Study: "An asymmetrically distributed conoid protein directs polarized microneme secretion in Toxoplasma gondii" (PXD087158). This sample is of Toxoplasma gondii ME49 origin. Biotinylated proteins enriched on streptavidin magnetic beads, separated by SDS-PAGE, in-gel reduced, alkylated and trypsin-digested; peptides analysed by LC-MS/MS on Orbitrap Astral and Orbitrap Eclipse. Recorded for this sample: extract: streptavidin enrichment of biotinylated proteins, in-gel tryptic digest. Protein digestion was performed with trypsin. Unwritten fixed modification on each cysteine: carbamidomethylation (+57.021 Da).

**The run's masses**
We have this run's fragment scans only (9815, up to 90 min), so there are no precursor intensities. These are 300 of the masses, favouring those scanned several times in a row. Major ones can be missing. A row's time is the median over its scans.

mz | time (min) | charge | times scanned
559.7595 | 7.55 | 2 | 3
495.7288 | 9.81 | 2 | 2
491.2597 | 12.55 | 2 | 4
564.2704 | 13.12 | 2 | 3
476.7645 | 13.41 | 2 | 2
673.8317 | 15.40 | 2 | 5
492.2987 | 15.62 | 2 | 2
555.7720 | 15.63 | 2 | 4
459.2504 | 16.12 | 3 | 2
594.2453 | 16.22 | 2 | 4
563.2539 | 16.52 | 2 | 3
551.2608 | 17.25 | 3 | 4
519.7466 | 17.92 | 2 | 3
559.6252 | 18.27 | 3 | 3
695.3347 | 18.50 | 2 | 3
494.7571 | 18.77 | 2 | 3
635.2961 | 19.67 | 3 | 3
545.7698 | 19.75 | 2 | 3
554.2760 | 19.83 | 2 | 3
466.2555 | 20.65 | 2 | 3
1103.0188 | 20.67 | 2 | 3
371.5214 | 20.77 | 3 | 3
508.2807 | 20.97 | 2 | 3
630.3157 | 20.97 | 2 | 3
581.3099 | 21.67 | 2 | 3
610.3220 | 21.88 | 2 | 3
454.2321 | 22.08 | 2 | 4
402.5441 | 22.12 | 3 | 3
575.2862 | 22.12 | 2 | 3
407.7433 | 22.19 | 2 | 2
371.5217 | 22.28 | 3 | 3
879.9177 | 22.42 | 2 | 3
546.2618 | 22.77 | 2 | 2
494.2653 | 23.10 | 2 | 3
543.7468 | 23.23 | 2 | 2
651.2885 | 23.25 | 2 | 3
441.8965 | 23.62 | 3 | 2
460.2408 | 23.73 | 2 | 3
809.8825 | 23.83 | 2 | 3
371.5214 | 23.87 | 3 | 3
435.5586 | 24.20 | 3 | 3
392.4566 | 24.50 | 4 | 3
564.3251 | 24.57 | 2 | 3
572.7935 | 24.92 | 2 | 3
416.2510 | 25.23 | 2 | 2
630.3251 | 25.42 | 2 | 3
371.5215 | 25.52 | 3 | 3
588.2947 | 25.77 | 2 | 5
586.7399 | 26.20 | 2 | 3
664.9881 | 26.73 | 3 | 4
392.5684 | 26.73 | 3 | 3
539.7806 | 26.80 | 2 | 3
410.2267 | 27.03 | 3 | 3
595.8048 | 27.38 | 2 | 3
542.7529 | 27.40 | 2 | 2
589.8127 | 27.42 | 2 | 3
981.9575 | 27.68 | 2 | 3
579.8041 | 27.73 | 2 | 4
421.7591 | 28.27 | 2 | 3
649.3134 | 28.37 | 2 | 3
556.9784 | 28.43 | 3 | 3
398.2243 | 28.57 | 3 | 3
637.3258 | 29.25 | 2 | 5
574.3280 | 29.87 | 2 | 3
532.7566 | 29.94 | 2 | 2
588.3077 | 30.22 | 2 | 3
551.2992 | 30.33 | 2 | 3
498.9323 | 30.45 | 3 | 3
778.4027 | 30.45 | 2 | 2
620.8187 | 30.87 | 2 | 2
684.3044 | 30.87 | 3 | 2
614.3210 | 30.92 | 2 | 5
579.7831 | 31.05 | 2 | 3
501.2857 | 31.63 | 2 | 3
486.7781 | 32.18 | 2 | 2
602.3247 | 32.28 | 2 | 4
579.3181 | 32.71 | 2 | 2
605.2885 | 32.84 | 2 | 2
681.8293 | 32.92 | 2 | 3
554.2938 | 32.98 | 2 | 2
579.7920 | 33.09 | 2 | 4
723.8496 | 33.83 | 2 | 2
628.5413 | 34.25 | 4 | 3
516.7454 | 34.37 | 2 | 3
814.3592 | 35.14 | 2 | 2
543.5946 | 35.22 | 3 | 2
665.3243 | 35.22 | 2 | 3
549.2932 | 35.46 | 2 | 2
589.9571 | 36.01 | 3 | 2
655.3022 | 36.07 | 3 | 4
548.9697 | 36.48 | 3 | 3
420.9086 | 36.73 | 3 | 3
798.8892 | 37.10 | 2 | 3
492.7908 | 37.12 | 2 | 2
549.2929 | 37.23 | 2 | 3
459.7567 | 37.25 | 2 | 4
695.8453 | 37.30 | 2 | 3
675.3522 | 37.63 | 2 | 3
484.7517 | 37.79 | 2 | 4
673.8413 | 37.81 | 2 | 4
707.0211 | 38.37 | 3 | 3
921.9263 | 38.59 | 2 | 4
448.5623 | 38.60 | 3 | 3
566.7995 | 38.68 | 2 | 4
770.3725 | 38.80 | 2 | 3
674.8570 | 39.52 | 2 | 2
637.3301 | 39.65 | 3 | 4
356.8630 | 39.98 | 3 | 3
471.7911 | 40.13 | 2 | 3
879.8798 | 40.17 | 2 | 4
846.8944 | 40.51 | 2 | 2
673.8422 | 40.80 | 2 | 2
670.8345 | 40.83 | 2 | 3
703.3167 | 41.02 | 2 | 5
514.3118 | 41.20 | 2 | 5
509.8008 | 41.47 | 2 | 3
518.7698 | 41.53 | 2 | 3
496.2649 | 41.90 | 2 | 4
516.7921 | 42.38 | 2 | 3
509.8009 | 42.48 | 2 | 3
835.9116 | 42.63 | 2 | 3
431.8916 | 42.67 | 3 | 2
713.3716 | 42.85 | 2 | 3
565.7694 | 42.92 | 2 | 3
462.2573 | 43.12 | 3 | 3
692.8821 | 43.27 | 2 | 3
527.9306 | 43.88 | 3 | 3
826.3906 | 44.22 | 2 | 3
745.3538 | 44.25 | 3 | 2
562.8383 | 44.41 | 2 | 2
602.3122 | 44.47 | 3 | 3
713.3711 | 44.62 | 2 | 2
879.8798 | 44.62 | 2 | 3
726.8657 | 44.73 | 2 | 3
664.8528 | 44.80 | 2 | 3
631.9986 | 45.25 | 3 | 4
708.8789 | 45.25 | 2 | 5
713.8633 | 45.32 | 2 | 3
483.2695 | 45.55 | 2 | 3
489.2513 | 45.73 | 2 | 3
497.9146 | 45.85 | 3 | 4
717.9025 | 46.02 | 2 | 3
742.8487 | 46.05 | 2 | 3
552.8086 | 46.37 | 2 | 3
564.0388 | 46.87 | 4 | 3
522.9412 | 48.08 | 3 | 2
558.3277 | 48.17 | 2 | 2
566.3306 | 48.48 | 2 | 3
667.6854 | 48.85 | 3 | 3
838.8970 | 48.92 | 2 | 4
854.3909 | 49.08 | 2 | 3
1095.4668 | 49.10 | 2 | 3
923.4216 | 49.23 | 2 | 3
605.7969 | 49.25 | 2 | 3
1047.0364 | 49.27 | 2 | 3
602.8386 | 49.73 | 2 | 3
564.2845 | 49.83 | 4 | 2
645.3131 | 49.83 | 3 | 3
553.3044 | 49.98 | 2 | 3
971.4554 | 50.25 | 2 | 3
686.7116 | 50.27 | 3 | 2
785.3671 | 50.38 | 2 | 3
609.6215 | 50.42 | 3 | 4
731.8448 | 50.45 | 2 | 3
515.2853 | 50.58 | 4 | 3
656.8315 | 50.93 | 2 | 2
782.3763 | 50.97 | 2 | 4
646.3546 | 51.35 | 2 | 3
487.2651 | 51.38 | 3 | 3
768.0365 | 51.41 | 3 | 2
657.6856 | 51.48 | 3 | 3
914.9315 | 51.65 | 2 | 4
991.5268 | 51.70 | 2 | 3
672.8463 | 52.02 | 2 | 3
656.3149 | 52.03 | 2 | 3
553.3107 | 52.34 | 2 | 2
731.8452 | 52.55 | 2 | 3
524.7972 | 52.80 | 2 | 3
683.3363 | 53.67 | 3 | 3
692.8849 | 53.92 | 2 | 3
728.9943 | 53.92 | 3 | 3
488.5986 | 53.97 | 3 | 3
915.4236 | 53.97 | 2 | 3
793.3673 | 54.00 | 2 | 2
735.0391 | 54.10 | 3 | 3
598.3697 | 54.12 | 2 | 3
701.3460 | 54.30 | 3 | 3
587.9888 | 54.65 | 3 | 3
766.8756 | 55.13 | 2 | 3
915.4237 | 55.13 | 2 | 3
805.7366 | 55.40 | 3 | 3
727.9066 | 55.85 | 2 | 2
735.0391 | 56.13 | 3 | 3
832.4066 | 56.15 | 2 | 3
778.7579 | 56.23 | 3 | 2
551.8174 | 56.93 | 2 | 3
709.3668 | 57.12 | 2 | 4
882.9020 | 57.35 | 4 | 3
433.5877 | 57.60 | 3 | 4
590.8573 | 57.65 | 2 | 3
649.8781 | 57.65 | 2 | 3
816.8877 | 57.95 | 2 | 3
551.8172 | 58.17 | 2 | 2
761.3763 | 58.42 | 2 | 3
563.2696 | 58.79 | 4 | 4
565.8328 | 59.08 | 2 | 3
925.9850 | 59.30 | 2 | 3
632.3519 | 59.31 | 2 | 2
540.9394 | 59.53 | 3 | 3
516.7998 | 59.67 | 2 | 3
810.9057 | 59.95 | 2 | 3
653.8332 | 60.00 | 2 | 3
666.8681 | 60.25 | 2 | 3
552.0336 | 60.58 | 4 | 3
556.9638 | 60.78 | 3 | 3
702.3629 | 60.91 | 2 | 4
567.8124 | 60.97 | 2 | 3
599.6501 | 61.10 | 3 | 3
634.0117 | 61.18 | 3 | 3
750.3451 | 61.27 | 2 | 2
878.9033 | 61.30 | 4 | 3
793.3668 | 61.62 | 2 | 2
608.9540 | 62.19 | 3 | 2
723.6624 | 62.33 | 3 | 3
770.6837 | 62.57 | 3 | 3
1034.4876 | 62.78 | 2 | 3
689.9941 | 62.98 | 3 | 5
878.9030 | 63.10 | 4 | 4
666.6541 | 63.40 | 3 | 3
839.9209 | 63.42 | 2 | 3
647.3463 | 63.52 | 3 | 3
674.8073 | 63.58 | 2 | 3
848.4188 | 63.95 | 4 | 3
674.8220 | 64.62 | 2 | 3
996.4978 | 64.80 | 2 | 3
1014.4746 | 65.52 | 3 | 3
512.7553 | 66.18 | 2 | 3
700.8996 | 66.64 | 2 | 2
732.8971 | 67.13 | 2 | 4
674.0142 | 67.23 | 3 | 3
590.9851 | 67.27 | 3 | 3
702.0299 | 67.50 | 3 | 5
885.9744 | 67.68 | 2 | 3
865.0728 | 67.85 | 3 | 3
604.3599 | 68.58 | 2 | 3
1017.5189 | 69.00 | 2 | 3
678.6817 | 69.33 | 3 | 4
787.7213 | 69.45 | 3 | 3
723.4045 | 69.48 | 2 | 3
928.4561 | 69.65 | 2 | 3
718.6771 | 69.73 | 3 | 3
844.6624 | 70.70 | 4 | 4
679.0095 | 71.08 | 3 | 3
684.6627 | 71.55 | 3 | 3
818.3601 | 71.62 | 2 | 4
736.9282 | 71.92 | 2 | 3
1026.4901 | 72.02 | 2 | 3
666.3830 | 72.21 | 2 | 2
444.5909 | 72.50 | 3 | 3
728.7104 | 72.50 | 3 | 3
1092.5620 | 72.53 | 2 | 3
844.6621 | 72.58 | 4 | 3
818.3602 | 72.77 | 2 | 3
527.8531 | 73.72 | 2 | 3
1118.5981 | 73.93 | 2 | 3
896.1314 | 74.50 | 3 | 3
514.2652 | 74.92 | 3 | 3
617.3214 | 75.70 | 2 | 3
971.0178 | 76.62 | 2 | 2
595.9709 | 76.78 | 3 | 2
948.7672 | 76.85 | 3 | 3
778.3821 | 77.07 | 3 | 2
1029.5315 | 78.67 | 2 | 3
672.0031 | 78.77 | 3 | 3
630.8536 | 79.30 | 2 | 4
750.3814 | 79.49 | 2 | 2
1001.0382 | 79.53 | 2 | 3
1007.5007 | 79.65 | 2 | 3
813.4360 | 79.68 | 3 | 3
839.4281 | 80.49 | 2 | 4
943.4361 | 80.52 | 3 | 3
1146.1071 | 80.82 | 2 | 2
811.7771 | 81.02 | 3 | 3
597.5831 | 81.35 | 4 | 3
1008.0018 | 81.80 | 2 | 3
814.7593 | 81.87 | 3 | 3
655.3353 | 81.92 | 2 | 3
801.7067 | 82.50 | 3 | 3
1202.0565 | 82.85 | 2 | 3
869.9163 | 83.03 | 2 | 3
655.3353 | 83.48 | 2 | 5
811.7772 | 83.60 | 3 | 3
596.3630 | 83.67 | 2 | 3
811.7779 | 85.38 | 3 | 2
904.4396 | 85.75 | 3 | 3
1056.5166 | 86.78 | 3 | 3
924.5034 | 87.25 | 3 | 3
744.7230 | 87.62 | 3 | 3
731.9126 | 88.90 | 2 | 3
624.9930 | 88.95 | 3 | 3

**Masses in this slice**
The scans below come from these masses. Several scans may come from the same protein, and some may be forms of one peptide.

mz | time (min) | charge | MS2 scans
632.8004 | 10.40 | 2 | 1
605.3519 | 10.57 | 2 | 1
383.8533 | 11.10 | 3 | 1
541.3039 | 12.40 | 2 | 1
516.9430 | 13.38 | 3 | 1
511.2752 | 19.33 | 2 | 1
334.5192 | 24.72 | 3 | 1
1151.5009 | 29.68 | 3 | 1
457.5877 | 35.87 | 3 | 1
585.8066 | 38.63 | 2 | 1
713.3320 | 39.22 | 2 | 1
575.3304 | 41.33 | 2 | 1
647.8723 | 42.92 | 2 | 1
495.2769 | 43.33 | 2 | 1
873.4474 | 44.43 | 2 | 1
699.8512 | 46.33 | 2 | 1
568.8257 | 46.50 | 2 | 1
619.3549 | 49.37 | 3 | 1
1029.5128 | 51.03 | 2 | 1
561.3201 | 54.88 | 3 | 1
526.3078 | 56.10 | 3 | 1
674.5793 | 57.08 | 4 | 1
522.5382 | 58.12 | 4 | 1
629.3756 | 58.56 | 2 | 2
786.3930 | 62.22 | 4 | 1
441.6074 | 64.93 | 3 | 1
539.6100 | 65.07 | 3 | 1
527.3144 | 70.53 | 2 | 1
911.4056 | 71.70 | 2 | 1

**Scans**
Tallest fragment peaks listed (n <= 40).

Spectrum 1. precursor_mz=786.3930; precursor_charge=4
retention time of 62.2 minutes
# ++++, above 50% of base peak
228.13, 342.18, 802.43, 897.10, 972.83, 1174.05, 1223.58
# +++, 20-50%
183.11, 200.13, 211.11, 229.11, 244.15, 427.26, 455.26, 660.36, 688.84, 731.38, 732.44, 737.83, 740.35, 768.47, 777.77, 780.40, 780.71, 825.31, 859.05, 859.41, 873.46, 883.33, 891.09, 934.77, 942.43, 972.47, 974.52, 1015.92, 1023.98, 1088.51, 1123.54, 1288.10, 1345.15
Identified fragments: {"660.36": "y6", "802.43": "y8 +AA", "974.52": "y10 +TA", "1023.98": "y19²⁺", "1123.54": "y21²⁺ +AQ", "1174.05": "y22²⁺ +T", "1223.58": "y23²⁺ +V", "1288.10": "y24²⁺ +E", "972.47": "y27³⁺ +NLL", "228.13": "b2 +LN", "342.18": "b3 +N", "455.26": "b4 +L", "211.11": "b2-NH3"}
Best match: LNNLLEVTAQYAYHHNESATAAADLTSPK (0.90)
Source protein: Heat shock protein 75, putative (TGME49_292920, A0A125YFW3)

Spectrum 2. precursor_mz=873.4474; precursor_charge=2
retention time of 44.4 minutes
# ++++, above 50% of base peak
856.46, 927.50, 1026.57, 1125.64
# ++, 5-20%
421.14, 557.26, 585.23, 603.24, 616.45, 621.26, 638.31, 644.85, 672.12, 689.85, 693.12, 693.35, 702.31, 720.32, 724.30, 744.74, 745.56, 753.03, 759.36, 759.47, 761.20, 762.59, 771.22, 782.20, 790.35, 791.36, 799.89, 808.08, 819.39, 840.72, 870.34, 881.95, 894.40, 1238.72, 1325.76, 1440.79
Identified fragments: {"856.46": "y8", "927.50": "y9 +A", "1026.57": "y10 +V", "1125.64": "y11 +V", "1238.72": "y12 +L", "1325.76": "y13 +S", "1440.79": "y14 +D", "421.14": "b4", "621.26": "b6 +SL", "720.32": "b7 +V", "819.39": "b8 +V", "557.26": "b6-CH4SO", "603.24": "b6-H2O", "702.31": "b7-H2O"}
Best match: TGM(+15.99)DSLVVAPISQANAR (0.90)
Source protein: RNA helicase (TGME49_312280, A0A125YKC6)

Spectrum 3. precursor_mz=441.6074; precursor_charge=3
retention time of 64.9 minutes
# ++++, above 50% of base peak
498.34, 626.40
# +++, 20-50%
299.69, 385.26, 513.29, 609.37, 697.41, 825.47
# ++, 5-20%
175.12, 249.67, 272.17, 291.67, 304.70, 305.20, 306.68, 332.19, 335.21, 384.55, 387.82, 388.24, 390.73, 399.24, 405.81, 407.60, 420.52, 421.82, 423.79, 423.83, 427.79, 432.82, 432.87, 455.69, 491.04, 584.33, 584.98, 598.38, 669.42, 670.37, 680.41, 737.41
Identified fragments: {"175.12": "y1 +R", "272.17": "y2 +P", "385.26": "y3 +L", "498.34": "y4 +L", "249.67": "y4²⁺", "626.40": "y5 +Q", "513.29": "b4", "697.41": "b6 +LA", "825.47": "b7 +Q", "609.37": "y5-NH3", "680.41": "y6-NH3", "669.42": "a6"}
Best match: LRGWLAQLLPR (0.99)
Source protein: Amino acid transporter 6-1 (ApiAT6-1, A0A125YQS6)

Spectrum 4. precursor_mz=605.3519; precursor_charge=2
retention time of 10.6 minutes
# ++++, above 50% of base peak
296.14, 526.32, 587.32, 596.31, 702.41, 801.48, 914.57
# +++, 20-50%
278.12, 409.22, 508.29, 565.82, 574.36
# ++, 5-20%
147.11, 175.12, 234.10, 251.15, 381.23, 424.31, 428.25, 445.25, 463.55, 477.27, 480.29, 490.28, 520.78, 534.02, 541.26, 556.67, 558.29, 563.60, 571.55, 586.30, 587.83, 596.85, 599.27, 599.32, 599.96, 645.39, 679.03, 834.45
Identified fragments: {"147.11": "y1 +K", "574.36": "y5", "645.39": "y6 +A", "702.41": "y7 +G", "801.48": "y8 +V", "914.57": "y9 +I", "526.32": "y10²⁺ +H", "296.14": "b3 +GTH", "409.22": "b4 +I", "508.29": "b5 +V", "834.45": "b9", "278.12": "b3-H2O", "490.28": "b5-H2O", "381.23": "a4", "480.29": "a5", "251.15": "int HI", "428.25": "int PTTK"}
Best match: GTHIVGAPTTKK (0.99)
Source protein: Small ribosomal subunit protein uS5 (RPS2, A0A125YUG3)

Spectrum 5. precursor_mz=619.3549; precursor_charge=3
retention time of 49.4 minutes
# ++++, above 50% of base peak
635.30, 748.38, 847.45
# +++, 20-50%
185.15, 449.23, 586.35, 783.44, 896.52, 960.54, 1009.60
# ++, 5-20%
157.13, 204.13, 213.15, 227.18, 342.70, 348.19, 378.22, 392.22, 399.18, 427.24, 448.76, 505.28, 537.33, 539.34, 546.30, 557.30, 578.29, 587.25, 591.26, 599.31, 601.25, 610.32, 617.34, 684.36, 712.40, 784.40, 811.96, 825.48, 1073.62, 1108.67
Identified fragments: {"204.13": "y2 +GK", "348.19": "y4 +GS", "449.23": "y5 +T", "635.30": "y7 +GE", "748.38": "y8 +I", "847.45": "y9 +V", "960.54": "y10 +I", "1073.62": "y11 +L", "684.36": "b6", "783.44": "b7 +V", "392.22": "b7²⁺", "896.52": "b8 +L", "448.76": "b8²⁺", "1009.60": "b9 +I", "1108.67": "b10 +V", "227.18": "int LI"}
Best match: AIKENQVLIVIGETGSGK (0.99)
Source protein: RNA helicase (TGME49_312280, A0A125YKC6)

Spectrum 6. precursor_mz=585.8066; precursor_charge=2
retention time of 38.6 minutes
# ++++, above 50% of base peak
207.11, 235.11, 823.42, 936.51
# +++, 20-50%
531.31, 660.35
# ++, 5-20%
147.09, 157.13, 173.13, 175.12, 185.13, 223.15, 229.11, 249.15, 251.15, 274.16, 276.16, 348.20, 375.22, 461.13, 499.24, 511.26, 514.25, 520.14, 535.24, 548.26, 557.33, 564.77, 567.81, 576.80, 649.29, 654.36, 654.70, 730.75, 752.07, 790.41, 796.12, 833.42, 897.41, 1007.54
Identified fragments: {"276.16": "y2 +EK", "375.22": "y3 +V", "531.31": "y5 +GV", "660.35": "y6 +E", "823.42": "y7 +Y", "936.51": "y8 +I", "1007.54": "y9 +A", "235.11": "b2 +YA", "348.20": "b3 +I", "207.11": "a2", "576.80": "precursor-H2O²⁺", "185.13": "int AI"}
Best match: YAIYEGVVEK (0.99)
Source protein: RNA helicase (TGME49_312280, A0A125YKC6)

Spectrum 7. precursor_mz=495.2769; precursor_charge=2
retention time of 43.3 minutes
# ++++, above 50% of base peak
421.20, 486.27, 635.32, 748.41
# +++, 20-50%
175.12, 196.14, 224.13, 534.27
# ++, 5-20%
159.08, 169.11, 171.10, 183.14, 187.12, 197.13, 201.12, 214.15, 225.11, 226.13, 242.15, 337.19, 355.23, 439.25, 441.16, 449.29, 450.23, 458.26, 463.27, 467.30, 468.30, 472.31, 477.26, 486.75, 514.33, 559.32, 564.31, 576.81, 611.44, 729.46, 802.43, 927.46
Identified fragments: {"175.12": "y1 +R", "534.27": "y4 +IMD", "635.32": "y5 +T", "748.41": "y6 +I", "242.15": "b2 +QL", "355.23": "b3 +I", "214.15": "a2", "486.27": "precursor-H2O²⁺"}
Best match: QLITIMDR (0.98)
Source protein: RNA helicase (TGME49_312280, A0A125YKC6)

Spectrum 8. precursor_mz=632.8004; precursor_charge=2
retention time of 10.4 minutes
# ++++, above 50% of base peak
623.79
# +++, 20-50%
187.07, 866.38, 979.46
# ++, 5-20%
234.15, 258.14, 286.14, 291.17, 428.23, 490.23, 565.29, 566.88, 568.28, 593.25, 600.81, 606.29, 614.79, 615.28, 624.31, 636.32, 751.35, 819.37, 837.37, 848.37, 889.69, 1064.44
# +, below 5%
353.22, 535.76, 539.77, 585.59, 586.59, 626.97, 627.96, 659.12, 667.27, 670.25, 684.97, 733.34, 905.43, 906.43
Identified fragments: {"234.15": "y2 +SK", "291.17": "y3 +G", "428.23": "y4 +H", "565.29": "y5 +H", "636.32": "y6 +A", "751.35": "y7 +D", "866.38": "y8 +D", "979.46": "y9 +L", "490.23": "y9²⁺", "539.77": "y10²⁺ +V", "568.28": "y11²⁺ +G", "187.07": "b2 +EG", "286.14": "b3 +V", "837.37": "b8", "733.34": "y7-H2O", "848.37": "y8-H2O", "819.37": "b8-H2O", "258.14": "a3", "623.79": "precursor-H2O²⁺"}
Best match: EGVLDDAHHGSK (0.99)
Source protein: Heat shock protein 75, putative (TGME49_292920, A0A125YFW3)

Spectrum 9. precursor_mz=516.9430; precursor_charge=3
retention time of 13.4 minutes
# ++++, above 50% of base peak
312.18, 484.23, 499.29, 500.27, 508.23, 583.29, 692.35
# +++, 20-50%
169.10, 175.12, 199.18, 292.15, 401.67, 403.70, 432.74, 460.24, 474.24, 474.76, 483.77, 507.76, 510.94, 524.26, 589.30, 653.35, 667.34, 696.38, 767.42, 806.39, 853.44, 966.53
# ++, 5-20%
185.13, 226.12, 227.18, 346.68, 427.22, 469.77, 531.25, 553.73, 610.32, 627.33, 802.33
Identified fragments: {"175.12": "y1 +R", "312.18": "y2 +H", "484.23": "y4 +GD", "583.29": "y5 +V", "292.15": "y5²⁺", "696.38": "y6 +L", "767.42": "y7 +A", "432.74": "y8²⁺ +P", "589.30": "y11²⁺ +PDT", "653.35": "y12²⁺ +K", "853.44": "b8", "427.22": "b8²⁺", "966.53": "b9 +L", "483.77": "b9²⁺", "226.12": "b2-H2O", "667.34": "b6-H2O", "474.76": "b9-H2O²⁺", "610.32": "b12-H2O²⁺", "510.94": "precursor-H2O³⁺", "169.10": "int PA", "185.13": "int AL"}
Best match: DKKPDTPALVGDHR (0.99)
Source protein: Heat shock protein 75, putative (TGME49_292920, A0A125YFW3)

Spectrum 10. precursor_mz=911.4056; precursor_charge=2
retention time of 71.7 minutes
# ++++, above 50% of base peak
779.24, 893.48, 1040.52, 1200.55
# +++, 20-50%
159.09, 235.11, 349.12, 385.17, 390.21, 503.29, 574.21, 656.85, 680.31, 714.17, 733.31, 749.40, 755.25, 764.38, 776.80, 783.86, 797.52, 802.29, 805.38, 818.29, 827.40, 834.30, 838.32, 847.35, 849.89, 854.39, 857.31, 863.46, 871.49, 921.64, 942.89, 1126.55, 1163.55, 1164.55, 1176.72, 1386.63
Identified fragments: {"390.21": "y3 +QSR", "503.29": "y4 +I", "1040.52": "y8", "1200.55": "y9 +C", "1386.63": "y10 +W", "159.09": "immonium W"}
Best match: FSNSWCFENFIQSR (0.90)
Source protein: RNA helicase (TGME49_312280, A0A125YKC6)

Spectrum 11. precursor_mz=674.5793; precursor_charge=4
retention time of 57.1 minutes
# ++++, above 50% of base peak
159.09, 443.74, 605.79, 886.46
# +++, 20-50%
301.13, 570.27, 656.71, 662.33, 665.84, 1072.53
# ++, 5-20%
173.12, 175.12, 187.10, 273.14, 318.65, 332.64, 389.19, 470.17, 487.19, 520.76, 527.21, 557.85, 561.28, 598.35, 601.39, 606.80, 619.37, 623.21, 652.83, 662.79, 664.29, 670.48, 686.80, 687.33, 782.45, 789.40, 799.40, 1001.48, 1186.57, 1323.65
Identified fragments: {"175.12": "y1 +R", "789.40": "y6", "886.46": "y7 +P", "443.74": "y7²⁺", "1001.48": "y8 +D", "1072.53": "y9 +A", "1186.57": "y10 +N", "301.13": "b2 +HY", "664.29": "b5 +PEH", "332.64": "b5²⁺", "389.19": "b6²⁺ +L", "570.27": "b10²⁺", "605.79": "b11²⁺ +A", "1323.65": "b12 +I", "662.33": "b12²⁺", "273.14": "a2", "487.19": "int WNAD", "159.09": "immonium W"}
Best match: HYPEHLSGFAAIWNADPDLEKER (0.99)
Source protein: Stripes inner membrane complex protein (TGME49_267500, A0A125YWC0)

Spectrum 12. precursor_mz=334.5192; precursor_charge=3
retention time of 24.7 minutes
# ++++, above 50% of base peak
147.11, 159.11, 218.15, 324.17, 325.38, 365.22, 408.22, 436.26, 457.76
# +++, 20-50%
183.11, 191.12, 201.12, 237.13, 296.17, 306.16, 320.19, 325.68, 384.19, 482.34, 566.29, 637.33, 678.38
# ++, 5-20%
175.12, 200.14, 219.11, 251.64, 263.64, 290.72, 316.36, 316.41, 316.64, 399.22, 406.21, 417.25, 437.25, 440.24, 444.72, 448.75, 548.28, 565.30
Identified fragments: {"147.11": "y1 +K", "218.15": "y2 +A", "365.22": "y3 +F", "183.11": "y3²⁺", "436.26": "y4 +A", "565.30": "y5 +E", "678.38": "y6 +L", "408.22": "y7²⁺ +H", "457.76": "y8²⁺ +V", "324.17": "b3 +SVH", "437.25": "b4 +L", "566.29": "b5 +E", "637.33": "b6 +A", "200.14": "y2-H2O", "201.12": "y2-NH3", "399.22": "y7-H2O²⁺", "448.75": "y8-H2O²⁺", "306.16": "b3-H2O", "548.28": "b5-H2O", "159.11": "a2", "191.12": "int AF-CO", "219.11": "int AF", "237.13": "int VH"}
Best match: SVHLEAFAK (0.99)
Source protein: Nucleolar protein 5, putative (TGME49_205510, S8F8S4)

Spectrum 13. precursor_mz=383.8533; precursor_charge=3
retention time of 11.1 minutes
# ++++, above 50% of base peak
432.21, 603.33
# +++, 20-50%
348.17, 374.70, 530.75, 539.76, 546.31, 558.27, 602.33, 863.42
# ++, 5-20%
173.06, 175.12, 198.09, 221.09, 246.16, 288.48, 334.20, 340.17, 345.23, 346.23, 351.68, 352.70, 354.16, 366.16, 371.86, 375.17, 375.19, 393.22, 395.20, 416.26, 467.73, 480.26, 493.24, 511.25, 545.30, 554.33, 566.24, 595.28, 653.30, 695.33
Identified fragments: {"175.12": "y1 +R", "395.20": "y3 +YG", "558.27": "y4 +Y", "695.33": "y5 +H", "348.17": "y5²⁺", "863.42": "y7 +PA", "432.21": "y7²⁺", "467.73": "y8²⁺ +A", "511.25": "y9²⁺ +S", "539.76": "y10²⁺ +G", "530.75": "y10-H2O²⁺", "198.09": "b3-H2O", "221.09": "int YG"}
Best match: AGSAPAHYYGR (0.99)
Source protein: RNA helicase (TGME49_312280, A0A125YKC6)

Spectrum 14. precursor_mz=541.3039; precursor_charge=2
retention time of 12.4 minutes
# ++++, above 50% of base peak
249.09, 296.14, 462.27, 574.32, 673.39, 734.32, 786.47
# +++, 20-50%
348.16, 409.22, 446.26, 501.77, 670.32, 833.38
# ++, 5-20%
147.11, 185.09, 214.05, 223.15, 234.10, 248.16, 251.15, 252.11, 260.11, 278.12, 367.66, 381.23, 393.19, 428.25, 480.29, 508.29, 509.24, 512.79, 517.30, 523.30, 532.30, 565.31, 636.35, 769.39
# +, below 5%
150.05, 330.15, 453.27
Compared with scan 4, this peptide measures about 128.10 Da lighter. Recurring here: scan 4's b3, b4, b5 and y1. Moved by the same mass: scan 4's y5 to 446.26 (y4 here), y6 to 517.30 (y5 here), y7 to 574.32 (y6 here), y8 to 673.39 (y7 here), y9 to 786.47 (y8 here).
Identified fragments: {"147.11": "y1 +K", "248.16": "y2 +T", "446.26": "y4 +PT", "517.30": "y5 +A", "574.32": "y6 +G", "673.39": "y7 +V", "786.47": "y8 +I", "462.27": "y9²⁺ +H", "512.79": "y10²⁺ +T", "296.14": "b3 +GTH", "409.22": "b4 +I", "508.29": "b5 +V", "565.31": "b6 +G", "636.35": "b7 +A", "428.25": "y4-H2O", "453.27": "y9-H2O²⁺", "278.12": "b3-H2O", "381.23": "a4", "480.29": "a5", "532.30": "precursor-H2O²⁺", "223.15": "int HI-CO", "251.15": "int HI"}
Best match: GTHIVGAPTTK (0.99)
Source protein: Small ribosomal subunit protein uS5 (RPS2, A0A125YUG3)

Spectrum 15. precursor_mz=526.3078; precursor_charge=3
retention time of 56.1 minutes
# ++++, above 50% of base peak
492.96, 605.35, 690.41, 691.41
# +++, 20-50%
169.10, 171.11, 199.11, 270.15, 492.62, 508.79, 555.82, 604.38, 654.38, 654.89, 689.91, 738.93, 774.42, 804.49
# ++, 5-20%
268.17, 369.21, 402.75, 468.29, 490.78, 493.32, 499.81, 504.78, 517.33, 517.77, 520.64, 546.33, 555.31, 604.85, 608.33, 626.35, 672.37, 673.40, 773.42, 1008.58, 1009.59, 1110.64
Identified fragments: {"604.38": "y5", "691.41": "y6 +S", "804.49": "y7 +L", "402.75": "y7²⁺", "1008.58": "y9 +GF", "604.85": "y11²⁺ +VT", "689.91": "y13²⁺ +AV", "492.62": "y14³⁺ +P", "369.21": "b4", "468.29": "b5 +V", "626.35": "b7 +TG", "773.42": "b8 +F", "673.40": "y6-H2O", "608.33": "b7-H2O", "171.11": "a2", "268.17": "int PAV", "1009.59": "y9 iso1"}
Best match: TPAVVTGFLSSTLRK (0.99)
Source protein: Heat shock protein 75, putative (TGME49_292920, A0A125YFW3)

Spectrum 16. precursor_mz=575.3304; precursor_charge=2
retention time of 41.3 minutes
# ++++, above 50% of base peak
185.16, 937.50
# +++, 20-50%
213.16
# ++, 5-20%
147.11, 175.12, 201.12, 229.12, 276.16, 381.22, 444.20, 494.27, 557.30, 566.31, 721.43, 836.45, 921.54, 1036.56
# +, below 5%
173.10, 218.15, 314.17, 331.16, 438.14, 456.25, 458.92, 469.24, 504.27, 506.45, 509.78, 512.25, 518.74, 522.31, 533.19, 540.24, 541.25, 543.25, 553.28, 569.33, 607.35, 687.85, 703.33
Identified fragments: {"147.11": "y1 +K", "218.15": "y2 +A", "381.22": "y3 +Y", "721.43": "y6 +NLI", "836.45": "y7 +D", "937.50": "y8 +T", "1036.56": "y9 +V", "213.16": "b2 +IV", "201.12": "y2-NH3", "509.78": "y9-H2O²⁺", "185.16": "a2", "456.25": "int DNLI"}
Best match: IVTDNLIYAK (0.99)
Source protein: Nucleolar protein 5, putative (TGME49_205510, S8F8S4)

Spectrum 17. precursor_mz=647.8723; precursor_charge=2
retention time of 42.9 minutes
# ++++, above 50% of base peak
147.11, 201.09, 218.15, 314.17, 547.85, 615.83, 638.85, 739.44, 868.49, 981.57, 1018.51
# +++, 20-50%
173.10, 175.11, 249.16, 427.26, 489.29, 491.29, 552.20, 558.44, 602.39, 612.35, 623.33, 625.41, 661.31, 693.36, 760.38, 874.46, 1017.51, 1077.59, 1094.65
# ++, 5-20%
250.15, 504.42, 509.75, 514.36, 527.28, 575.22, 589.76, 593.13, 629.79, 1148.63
Identified fragments: {"147.11": "y1 +K", "218.15": "y2 +A", "602.39": "y6", "739.44": "y7 +H", "868.49": "y8 +E", "981.57": "y9 +L", "491.29": "y9²⁺", "1094.65": "y10 +L", "612.35": "y11²⁺ +E", "201.09": "b2 +AE", "314.17": "b3 +L", "427.26": "b4 +L", "693.36": "b6 +EH", "1077.59": "b10", "1148.63": "b11 +A", "173.10": "a2"}
Best match: AELLEHLGTIAK (0.99)
Source protein: Heat shock protein 75, putative (TGME49_292920, A0A125YFW3)

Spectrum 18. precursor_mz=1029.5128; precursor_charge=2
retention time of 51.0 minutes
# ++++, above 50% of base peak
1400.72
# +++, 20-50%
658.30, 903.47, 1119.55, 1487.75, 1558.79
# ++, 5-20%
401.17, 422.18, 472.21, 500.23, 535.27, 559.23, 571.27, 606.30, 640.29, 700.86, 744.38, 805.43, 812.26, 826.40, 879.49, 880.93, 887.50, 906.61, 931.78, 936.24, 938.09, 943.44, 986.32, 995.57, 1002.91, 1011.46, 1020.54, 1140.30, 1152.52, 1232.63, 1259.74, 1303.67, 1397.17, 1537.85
Identified fragments: {"422.18": "y3 +SCR", "535.27": "y4 +I", "606.30": "y5 +A", "903.47": "y8 +PTV", "1119.55": "y10 +SE", "1232.63": "y11 +L", "1303.67": "y12 +A", "1400.72": "y13 +P", "700.86": "y13²⁺", "1487.75": "y14 +S", "744.38": "y14²⁺", "1558.79": "y15 +A", "401.17": "b4", "500.23": "b5 +V", "571.27": "b6 +A", "658.30": "b7 +S", "826.40": "b9 +PA", "640.29": "b7-H2O"}
Best match: AAEEVASPALSEPTVAISCR (0.99)
Source protein: Nucleolar protein 5, putative (TGME49_205510, S8F8S4)

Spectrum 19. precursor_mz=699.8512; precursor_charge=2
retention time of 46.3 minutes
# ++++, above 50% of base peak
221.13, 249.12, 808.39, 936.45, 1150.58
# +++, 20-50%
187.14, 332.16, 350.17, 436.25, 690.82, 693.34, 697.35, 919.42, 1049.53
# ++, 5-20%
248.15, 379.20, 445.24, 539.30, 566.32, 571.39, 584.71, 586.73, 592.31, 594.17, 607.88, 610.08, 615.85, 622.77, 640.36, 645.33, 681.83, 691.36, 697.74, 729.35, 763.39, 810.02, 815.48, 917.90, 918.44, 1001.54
Identified fragments: {"379.20": "y3 +MTK", "592.31": "y6 +GVG", "808.39": "y8 +DT", "936.45": "y9 +Q", "1049.53": "y10 +L", "1150.58": "y11 +T", "249.12": "b2 +TF", "350.17": "b3 +T", "918.44": "y9-H2O", "919.42": "y9-NH3", "332.16": "b3-H2O", "445.24": "b4-H2O", "221.13": "a2"}
Best match: TFTLQDTGVGMTK (0.99)
Source protein: Heat shock protein 75, putative (TGME49_292920, A0A125YFW3)

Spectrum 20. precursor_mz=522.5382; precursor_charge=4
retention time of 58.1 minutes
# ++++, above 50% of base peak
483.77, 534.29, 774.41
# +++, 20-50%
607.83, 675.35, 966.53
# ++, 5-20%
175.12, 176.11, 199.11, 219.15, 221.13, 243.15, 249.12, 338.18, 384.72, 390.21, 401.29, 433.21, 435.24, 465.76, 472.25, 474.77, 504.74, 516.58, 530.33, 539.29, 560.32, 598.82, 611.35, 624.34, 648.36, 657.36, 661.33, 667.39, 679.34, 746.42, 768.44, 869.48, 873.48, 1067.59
Identified fragments: {"175.12": "y1 +R", "401.29": "y3 +II", "530.33": "y4 +E", "667.39": "y5 +H", "768.44": "y6 +T", "384.72": "y6²⁺", "869.48": "y7 +T", "435.24": "y7²⁺", "966.53": "y8 +P", "483.77": "y8²⁺", "1067.59": "y9 +T", "534.29": "y9²⁺", "607.83": "y10²⁺ +F", "657.36": "y11²⁺ +V", "243.15": "b2 +NK", "390.21": "b3 +F", "560.32": "b5 +GI", "675.35": "b6 +D", "338.18": "b6²⁺", "774.41": "b7 +V", "873.48": "b8 +V", "474.77": "y8-H2O²⁺", "598.82": "y10-H2O²⁺", "648.36": "y11-H2O²⁺", "746.42": "a7", "199.11": "int TP", "221.13": "int FT-CO", "249.12": "int FT", "433.21": "int FGID", "679.34": "int PTTHEI"}
Best match: NKFGIDVVFTPTTHEIIR (0.99)
Source protein: Nucleolar protein 5, putative (TGME49_205510, S8F8S4)

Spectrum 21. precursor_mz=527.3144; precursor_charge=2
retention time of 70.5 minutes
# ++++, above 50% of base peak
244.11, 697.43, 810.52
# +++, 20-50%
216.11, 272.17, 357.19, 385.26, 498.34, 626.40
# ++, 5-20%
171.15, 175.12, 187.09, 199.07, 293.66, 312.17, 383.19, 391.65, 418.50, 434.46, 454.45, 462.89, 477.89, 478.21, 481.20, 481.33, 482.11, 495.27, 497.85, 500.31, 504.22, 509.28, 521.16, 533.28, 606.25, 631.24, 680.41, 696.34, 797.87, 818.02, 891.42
Against scan 3, this peptide measures about 269.19 Da lighter. Recurring here: that scan's y1, y2, y3, y4 and y5. Moved by the same mass: that scan's b4 to 244.11 (b2 here).
Identified fragments: {"175.12": "y1 +R", "272.17": "y2 +P", "385.26": "y3 +L", "498.34": "y4 +L", "626.40": "y5 +Q", "697.43": "y6 +A", "810.52": "y7 +L", "244.11": "b2 +GW", "357.19": "b3 +L", "680.41": "y6-NH3", "216.11": "a2"}
Best match: GWLAQLLPR (0.99)
Source protein: Amino acid transporter 6-1 (ApiAT6-1, A0A125YQS6)

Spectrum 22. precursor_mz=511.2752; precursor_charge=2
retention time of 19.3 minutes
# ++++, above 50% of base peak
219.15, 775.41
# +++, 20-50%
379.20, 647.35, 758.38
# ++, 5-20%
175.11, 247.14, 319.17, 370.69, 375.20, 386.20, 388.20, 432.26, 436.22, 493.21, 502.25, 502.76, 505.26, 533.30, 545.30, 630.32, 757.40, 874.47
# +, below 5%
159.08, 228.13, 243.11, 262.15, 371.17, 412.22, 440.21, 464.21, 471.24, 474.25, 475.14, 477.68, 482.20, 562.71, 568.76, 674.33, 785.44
Identified fragments: {"262.15": "y2 +SR", "319.17": "y3 +G", "432.26": "y4 +L", "533.30": "y5 +T", "647.35": "y6 +N", "775.41": "y7 +Q", "388.20": "y7²⁺", "874.47": "y8 +V", "247.14": "b2 +FV", "375.20": "b3 +Q", "630.32": "y6-NH3", "757.40": "y7-H2O", "758.38": "y7-NH3", "379.20": "y7-H2O²⁺", "219.15": "a2", "502.76": "precursor-NH3²⁺", "228.13": "int VQ", "243.11": "int QN", "386.20": "int NTLG"}
Best match: FVQNTLGSR (0.99)
Source protein: Heat shock protein 75, putative (TGME49_292920, A0A125YFW3)

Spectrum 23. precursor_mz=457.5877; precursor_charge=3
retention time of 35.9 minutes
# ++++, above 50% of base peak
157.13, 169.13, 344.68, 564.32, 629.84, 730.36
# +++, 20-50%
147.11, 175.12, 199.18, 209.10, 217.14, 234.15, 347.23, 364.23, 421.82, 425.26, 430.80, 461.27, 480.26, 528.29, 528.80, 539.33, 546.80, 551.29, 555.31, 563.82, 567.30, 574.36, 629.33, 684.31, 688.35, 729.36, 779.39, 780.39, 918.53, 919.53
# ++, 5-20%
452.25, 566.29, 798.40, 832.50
Identified fragments: {"147.11": "y1 +K", "234.15": "y2 +S", "347.23": "y3 +L", "461.27": "y4 +N", "574.36": "y5 +L", "918.53": "y9", "528.29": "y10²⁺ +H", "563.82": "y11²⁺ +A", "629.33": "y12²⁺ +M", "684.31": "b7", "779.39": "b8-H2O", "217.14": "a2", "528.80": "y10²⁺ iso1"}
Best match: LMAHSGSLLNLSK (0.99)
Source protein: Nucleolar protein 5, putative (TGME49_205510, S8F8S4)

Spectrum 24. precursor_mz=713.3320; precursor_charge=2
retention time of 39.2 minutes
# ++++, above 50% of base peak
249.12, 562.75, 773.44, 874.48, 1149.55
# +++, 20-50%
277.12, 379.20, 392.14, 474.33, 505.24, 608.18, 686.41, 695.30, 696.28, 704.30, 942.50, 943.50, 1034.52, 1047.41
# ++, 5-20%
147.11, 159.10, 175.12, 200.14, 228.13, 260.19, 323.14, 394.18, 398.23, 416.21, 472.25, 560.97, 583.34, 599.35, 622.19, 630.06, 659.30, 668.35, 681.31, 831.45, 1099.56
Identified fragments: {"474.33": "y4", "686.41": "y6 +PD", "773.44": "y7 +S", "874.48": "y8 +T", "1034.52": "y9 +C", "1149.55": "y10 +D", "277.12": "b2 +FE", "392.14": "b3 +D", "249.12": "a2"}
Best match: FEDCTSPDTIIK (0.99)
Source protein: RNA helicase (TGME49_312280, A0A125YKC6)

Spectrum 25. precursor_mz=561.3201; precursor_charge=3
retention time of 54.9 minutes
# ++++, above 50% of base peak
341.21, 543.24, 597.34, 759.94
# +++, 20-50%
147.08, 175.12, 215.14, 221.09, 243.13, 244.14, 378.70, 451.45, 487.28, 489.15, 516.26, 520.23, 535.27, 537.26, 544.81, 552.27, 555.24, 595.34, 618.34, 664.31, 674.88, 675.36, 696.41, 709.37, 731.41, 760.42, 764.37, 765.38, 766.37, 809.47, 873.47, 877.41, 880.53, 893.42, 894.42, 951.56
Identified fragments: {"597.34": "y6", "696.41": "y7 +V", "880.53": "y9 +AL", "951.56": "y10 +A", "544.81": "y11²⁺ +H", "618.34": "y12²⁺ +F", "674.88": "y13²⁺ +L", "759.94": "y15²⁺ +GL", "221.09": "b2 +YG", "873.47": "b8"}
Best match: YGLLFHAALVGQAPPK (0.99)
Source protein: Nucleolar protein 5, putative (TGME49_205510, S8F8S4)

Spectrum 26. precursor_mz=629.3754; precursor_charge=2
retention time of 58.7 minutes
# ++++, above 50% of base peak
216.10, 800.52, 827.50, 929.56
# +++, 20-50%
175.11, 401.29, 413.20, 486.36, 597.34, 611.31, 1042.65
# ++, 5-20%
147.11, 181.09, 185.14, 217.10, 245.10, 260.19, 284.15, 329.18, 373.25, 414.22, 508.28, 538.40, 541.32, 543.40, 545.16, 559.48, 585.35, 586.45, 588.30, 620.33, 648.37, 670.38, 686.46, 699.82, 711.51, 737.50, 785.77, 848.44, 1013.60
Identified fragments: {"486.36": "y4", "800.52": "y7 +NTV", "929.56": "y8 +E", "1042.65": "y9 +L", "216.10": "b2 +TN", "329.18": "b3 +L"}
Best match: TNLENTVLLLK (0.90)
Source protein: RNA helicase (TGME49_312280, A0A125YKC6)

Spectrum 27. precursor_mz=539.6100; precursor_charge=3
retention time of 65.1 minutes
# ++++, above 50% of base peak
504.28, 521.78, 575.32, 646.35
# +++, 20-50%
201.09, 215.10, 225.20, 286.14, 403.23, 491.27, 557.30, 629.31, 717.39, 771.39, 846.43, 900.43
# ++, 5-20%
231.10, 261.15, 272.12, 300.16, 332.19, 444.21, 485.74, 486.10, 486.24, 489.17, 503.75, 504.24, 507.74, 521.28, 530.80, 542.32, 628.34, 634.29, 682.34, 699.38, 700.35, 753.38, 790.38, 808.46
Identified fragments: {"261.15": "y3 +GGK", "332.19": "y4 +A", "403.23": "y5 +A", "504.28": "y6 +T", "575.32": "y7 +A", "646.35": "y8 +A", "717.39": "y9 +A", "846.43": "y10 +E", "215.10": "b2 +VD", "286.14": "b3 +A", "629.31": "b6 +LTE", "700.35": "b7 +A", "771.39": "b8 +A", "900.43": "b9 +E", "557.30": "y7-H2O", "628.34": "y8-H2O", "699.38": "y9-H2O", "682.34": "b7-H2O", "753.38": "b8-H2O", "201.09": "int EA", "231.10": "int TE", "272.12": "int EAA", "300.16": "int DAL"}
Best match: VDALTEAAEAAATAAGGK (0.99)
Source protein: Nucleolar protein 5, putative (TGME49_205510, S8F8S4)

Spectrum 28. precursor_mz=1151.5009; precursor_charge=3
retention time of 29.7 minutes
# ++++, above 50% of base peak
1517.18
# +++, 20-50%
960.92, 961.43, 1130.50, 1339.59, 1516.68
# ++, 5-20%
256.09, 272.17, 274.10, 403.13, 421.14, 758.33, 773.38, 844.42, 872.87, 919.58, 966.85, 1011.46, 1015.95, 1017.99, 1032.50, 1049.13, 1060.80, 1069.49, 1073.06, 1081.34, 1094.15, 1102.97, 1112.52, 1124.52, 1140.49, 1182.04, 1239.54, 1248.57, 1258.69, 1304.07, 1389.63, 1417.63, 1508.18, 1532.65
Identified fragments: {"272.17": "y2 +PR", "773.38": "y7", "844.42": "y8 +A", "1032.50": "y10 +ST", "1248.57": "y12 +TD", "960.92": "y19²⁺", "1124.52": "y22²⁺ +KAQ", "1182.04": "y23²⁺ +D", "1239.54": "y24²⁺ +D", "1304.07": "y25²⁺ +E", "1339.59": "y26²⁺ +A", "1417.63": "y28²⁺ +GV", "1516.68": "y30²⁺ +PT", "1094.15": "y32³⁺ +TM(+15.99)", "274.10": "b3 +GDT", "421.14": "b4 +M(+15.99)", "1532.65": "b15", "872.87": "b17²⁺ +PD", "1102.97": "b22²⁺", "1130.50": "y11-NH3", "1015.95": "y20-H2O²⁺", "1508.18": "y30-NH3²⁺", "256.09": "b3-H2O", "403.13": "b4-H2O", "758.33": "b15-NH3²⁺", "961.43": "y19²⁺ iso1", "1517.18": "y30²⁺ iso1"}
Best match: GDTM(+15.99)PTGVAEDDKAQPDSSSAQTDSTAGSEVEPR (0.90)
Source protein: Heat shock protein 75, putative (TGME49_292920, A0A125YFW3)

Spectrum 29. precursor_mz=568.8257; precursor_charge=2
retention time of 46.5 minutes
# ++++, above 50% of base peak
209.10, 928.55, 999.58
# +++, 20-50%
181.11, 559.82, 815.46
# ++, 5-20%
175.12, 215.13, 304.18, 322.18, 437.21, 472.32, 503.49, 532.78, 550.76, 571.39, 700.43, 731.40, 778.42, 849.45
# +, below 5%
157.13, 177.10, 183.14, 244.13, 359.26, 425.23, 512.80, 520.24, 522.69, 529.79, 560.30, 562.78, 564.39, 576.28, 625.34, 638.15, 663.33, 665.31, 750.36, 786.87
Identified fragments: {"175.12": "y1 +R", "472.32": "y4 +LAL", "571.39": "y5 +V", "700.43": "y6 +E", "815.46": "y7 +D", "928.55": "y8 +L", "999.58": "y9 +A", "209.10": "b2 +HA", "322.18": "b3 +L", "437.21": "b4 +D", "778.42": "b7 +EVL", "849.45": "b8 +A", "425.23": "b8²⁺", "304.18": "b3-H2O", "181.11": "a2", "559.82": "precursor-H2O²⁺", "560.30": "precursor-NH3²⁺"}
Best match: HALDEVLALR (0.99)
Source protein: Nucleolar protein 5, putative (TGME49_205510, S8F8S4)

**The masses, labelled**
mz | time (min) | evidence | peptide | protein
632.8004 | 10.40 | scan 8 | EGVLDDAHHGSK | Heat shock protein 75, putative (A0A125YFW3)
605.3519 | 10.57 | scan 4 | GTHIVGAPTTKK | RPS2
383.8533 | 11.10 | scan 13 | AGSAPAHYYGR | RNA helicase (A0A125YKC6)
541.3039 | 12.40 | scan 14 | GTHIVGAPTTK | RPS2
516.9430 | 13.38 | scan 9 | DKKPDTPALVGDHR | Heat shock protein 75, putative (A0A125YFW3)
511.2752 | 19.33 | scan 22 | FVQNTLGSR | Heat shock protein 75, putative (A0A125YFW3)
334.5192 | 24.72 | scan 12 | SVHLEAFAK | Nucleolar protein 5, putative (S8F8S4)
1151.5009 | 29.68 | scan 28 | GDTM(+15.99)PTGVAEDDKAQPDSSSAQTDSTAGSEVEPR | Heat shock protein 75, putative (A0A125YFW3)
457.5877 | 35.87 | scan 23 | LMAHSGSLLNLSK | Nucleolar protein 5, putative (S8F8S4)
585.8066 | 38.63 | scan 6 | YAIYEGVVEK | RNA helicase (A0A125YKC6)
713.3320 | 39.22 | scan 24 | FEDCTSPDTIIK | RNA helicase (A0A125YKC6)
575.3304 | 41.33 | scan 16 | IVTDNLIYAK | Nucleolar protein 5, putative (S8F8S4)
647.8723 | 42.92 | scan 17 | AELLEHLGTIAK | Heat shock protein 75, putative (A0A125YFW3)
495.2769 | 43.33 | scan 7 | QLITIMDR | RNA helicase (A0A125YKC6)
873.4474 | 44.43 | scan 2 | TGM(+15.99)DSLVVAPISQANAR | RNA helicase (A0A125YKC6)
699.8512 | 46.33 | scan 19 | TFTLQDTGVGMTK | Heat shock protein 75, putative (A0A125YFW3)
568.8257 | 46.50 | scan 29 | HALDEVLALR | Nucleolar protein 5, putative (S8F8S4)
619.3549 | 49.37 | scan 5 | AIKENQVLIVIGETGSGK | RNA helicase (A0A125YKC6)
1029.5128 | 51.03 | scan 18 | AAEEVASPALSEPTVAISCR | Nucleolar protein 5, putative (S8F8S4)
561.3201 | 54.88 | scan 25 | YGLLFHAALVGQAPPK | Nucleolar protein 5, putative (S8F8S4)
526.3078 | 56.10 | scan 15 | TPAVVTGFLSSTLRK | Heat shock protein 75, putative (A0A125YFW3)
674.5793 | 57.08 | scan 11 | HYPEHLSGFAAIWNADPDLEKER | Stripes inner membrane complex protein (A0A125YWC0)
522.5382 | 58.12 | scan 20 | NKFGIDVVFTPTTHEIIR | Nucleolar protein 5, putative (S8F8S4)
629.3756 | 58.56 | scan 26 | TNLENTVLLLK | RNA helicase (A0A125YKC6)
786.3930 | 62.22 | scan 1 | LNNLLEVTAQYAYHHNESATAAADLTSPK | Heat shock protein 75, putative (A0A125YFW3)
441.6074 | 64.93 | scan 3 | LRGWLAQLLPR | ApiAT6-1
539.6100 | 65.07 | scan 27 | VDALTEAAEAAATAAGGK | Nucleolar protein 5, putative (S8F8S4)
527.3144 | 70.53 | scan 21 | GWLAQLLPR | ApiAT6-1
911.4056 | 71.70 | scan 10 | FSNSWCFENFIQSR | RNA helicase (A0A125YKC6)

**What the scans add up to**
- Scans 1, 8, 9, 15, 17, 19, 22 and 28: 8 peptides of Heat shock protein 75, putative (TGME49_292920, A0A125YFW3). These scans cover residues 232-256, 537-548, 659-672, 678-686, 699-713 and 787-849 of its 861 residues.
- Scans 2, 5, 6, 7, 10, 13, 24 and 26: 8 peptides of RNA helicase (TGME49_312280, A0A125YKC6). These scans cover residues 223-233, 240-249, 563-580, 635-646, 857-873, 911-921, 1045-1058 and 1069-1076 of its 1206 residues.
- Scans 3 and 21: 2 peptides of Amino acid transporter 6-1 (ApiAT6-1, A0A125YQS6). These scans cover residues 38-48 of its 566 residues.
- Scans 4 and 14: 2 peptides of Small ribosomal subunit protein uS5 (RPS2, A0A125YUG3). These scans cover residues 183-194 of its 269 residues.
- Scans 12, 16, 18, 20, 23, 25, 27 and 29: 8 peptides of Nucleolar protein 5, putative (TGME49_205510, S8F8S4). These scans cover residues 43-51, 57-66, 104-121, 201-210, 302-314, 342-357 and 376-413 of its 490 residues.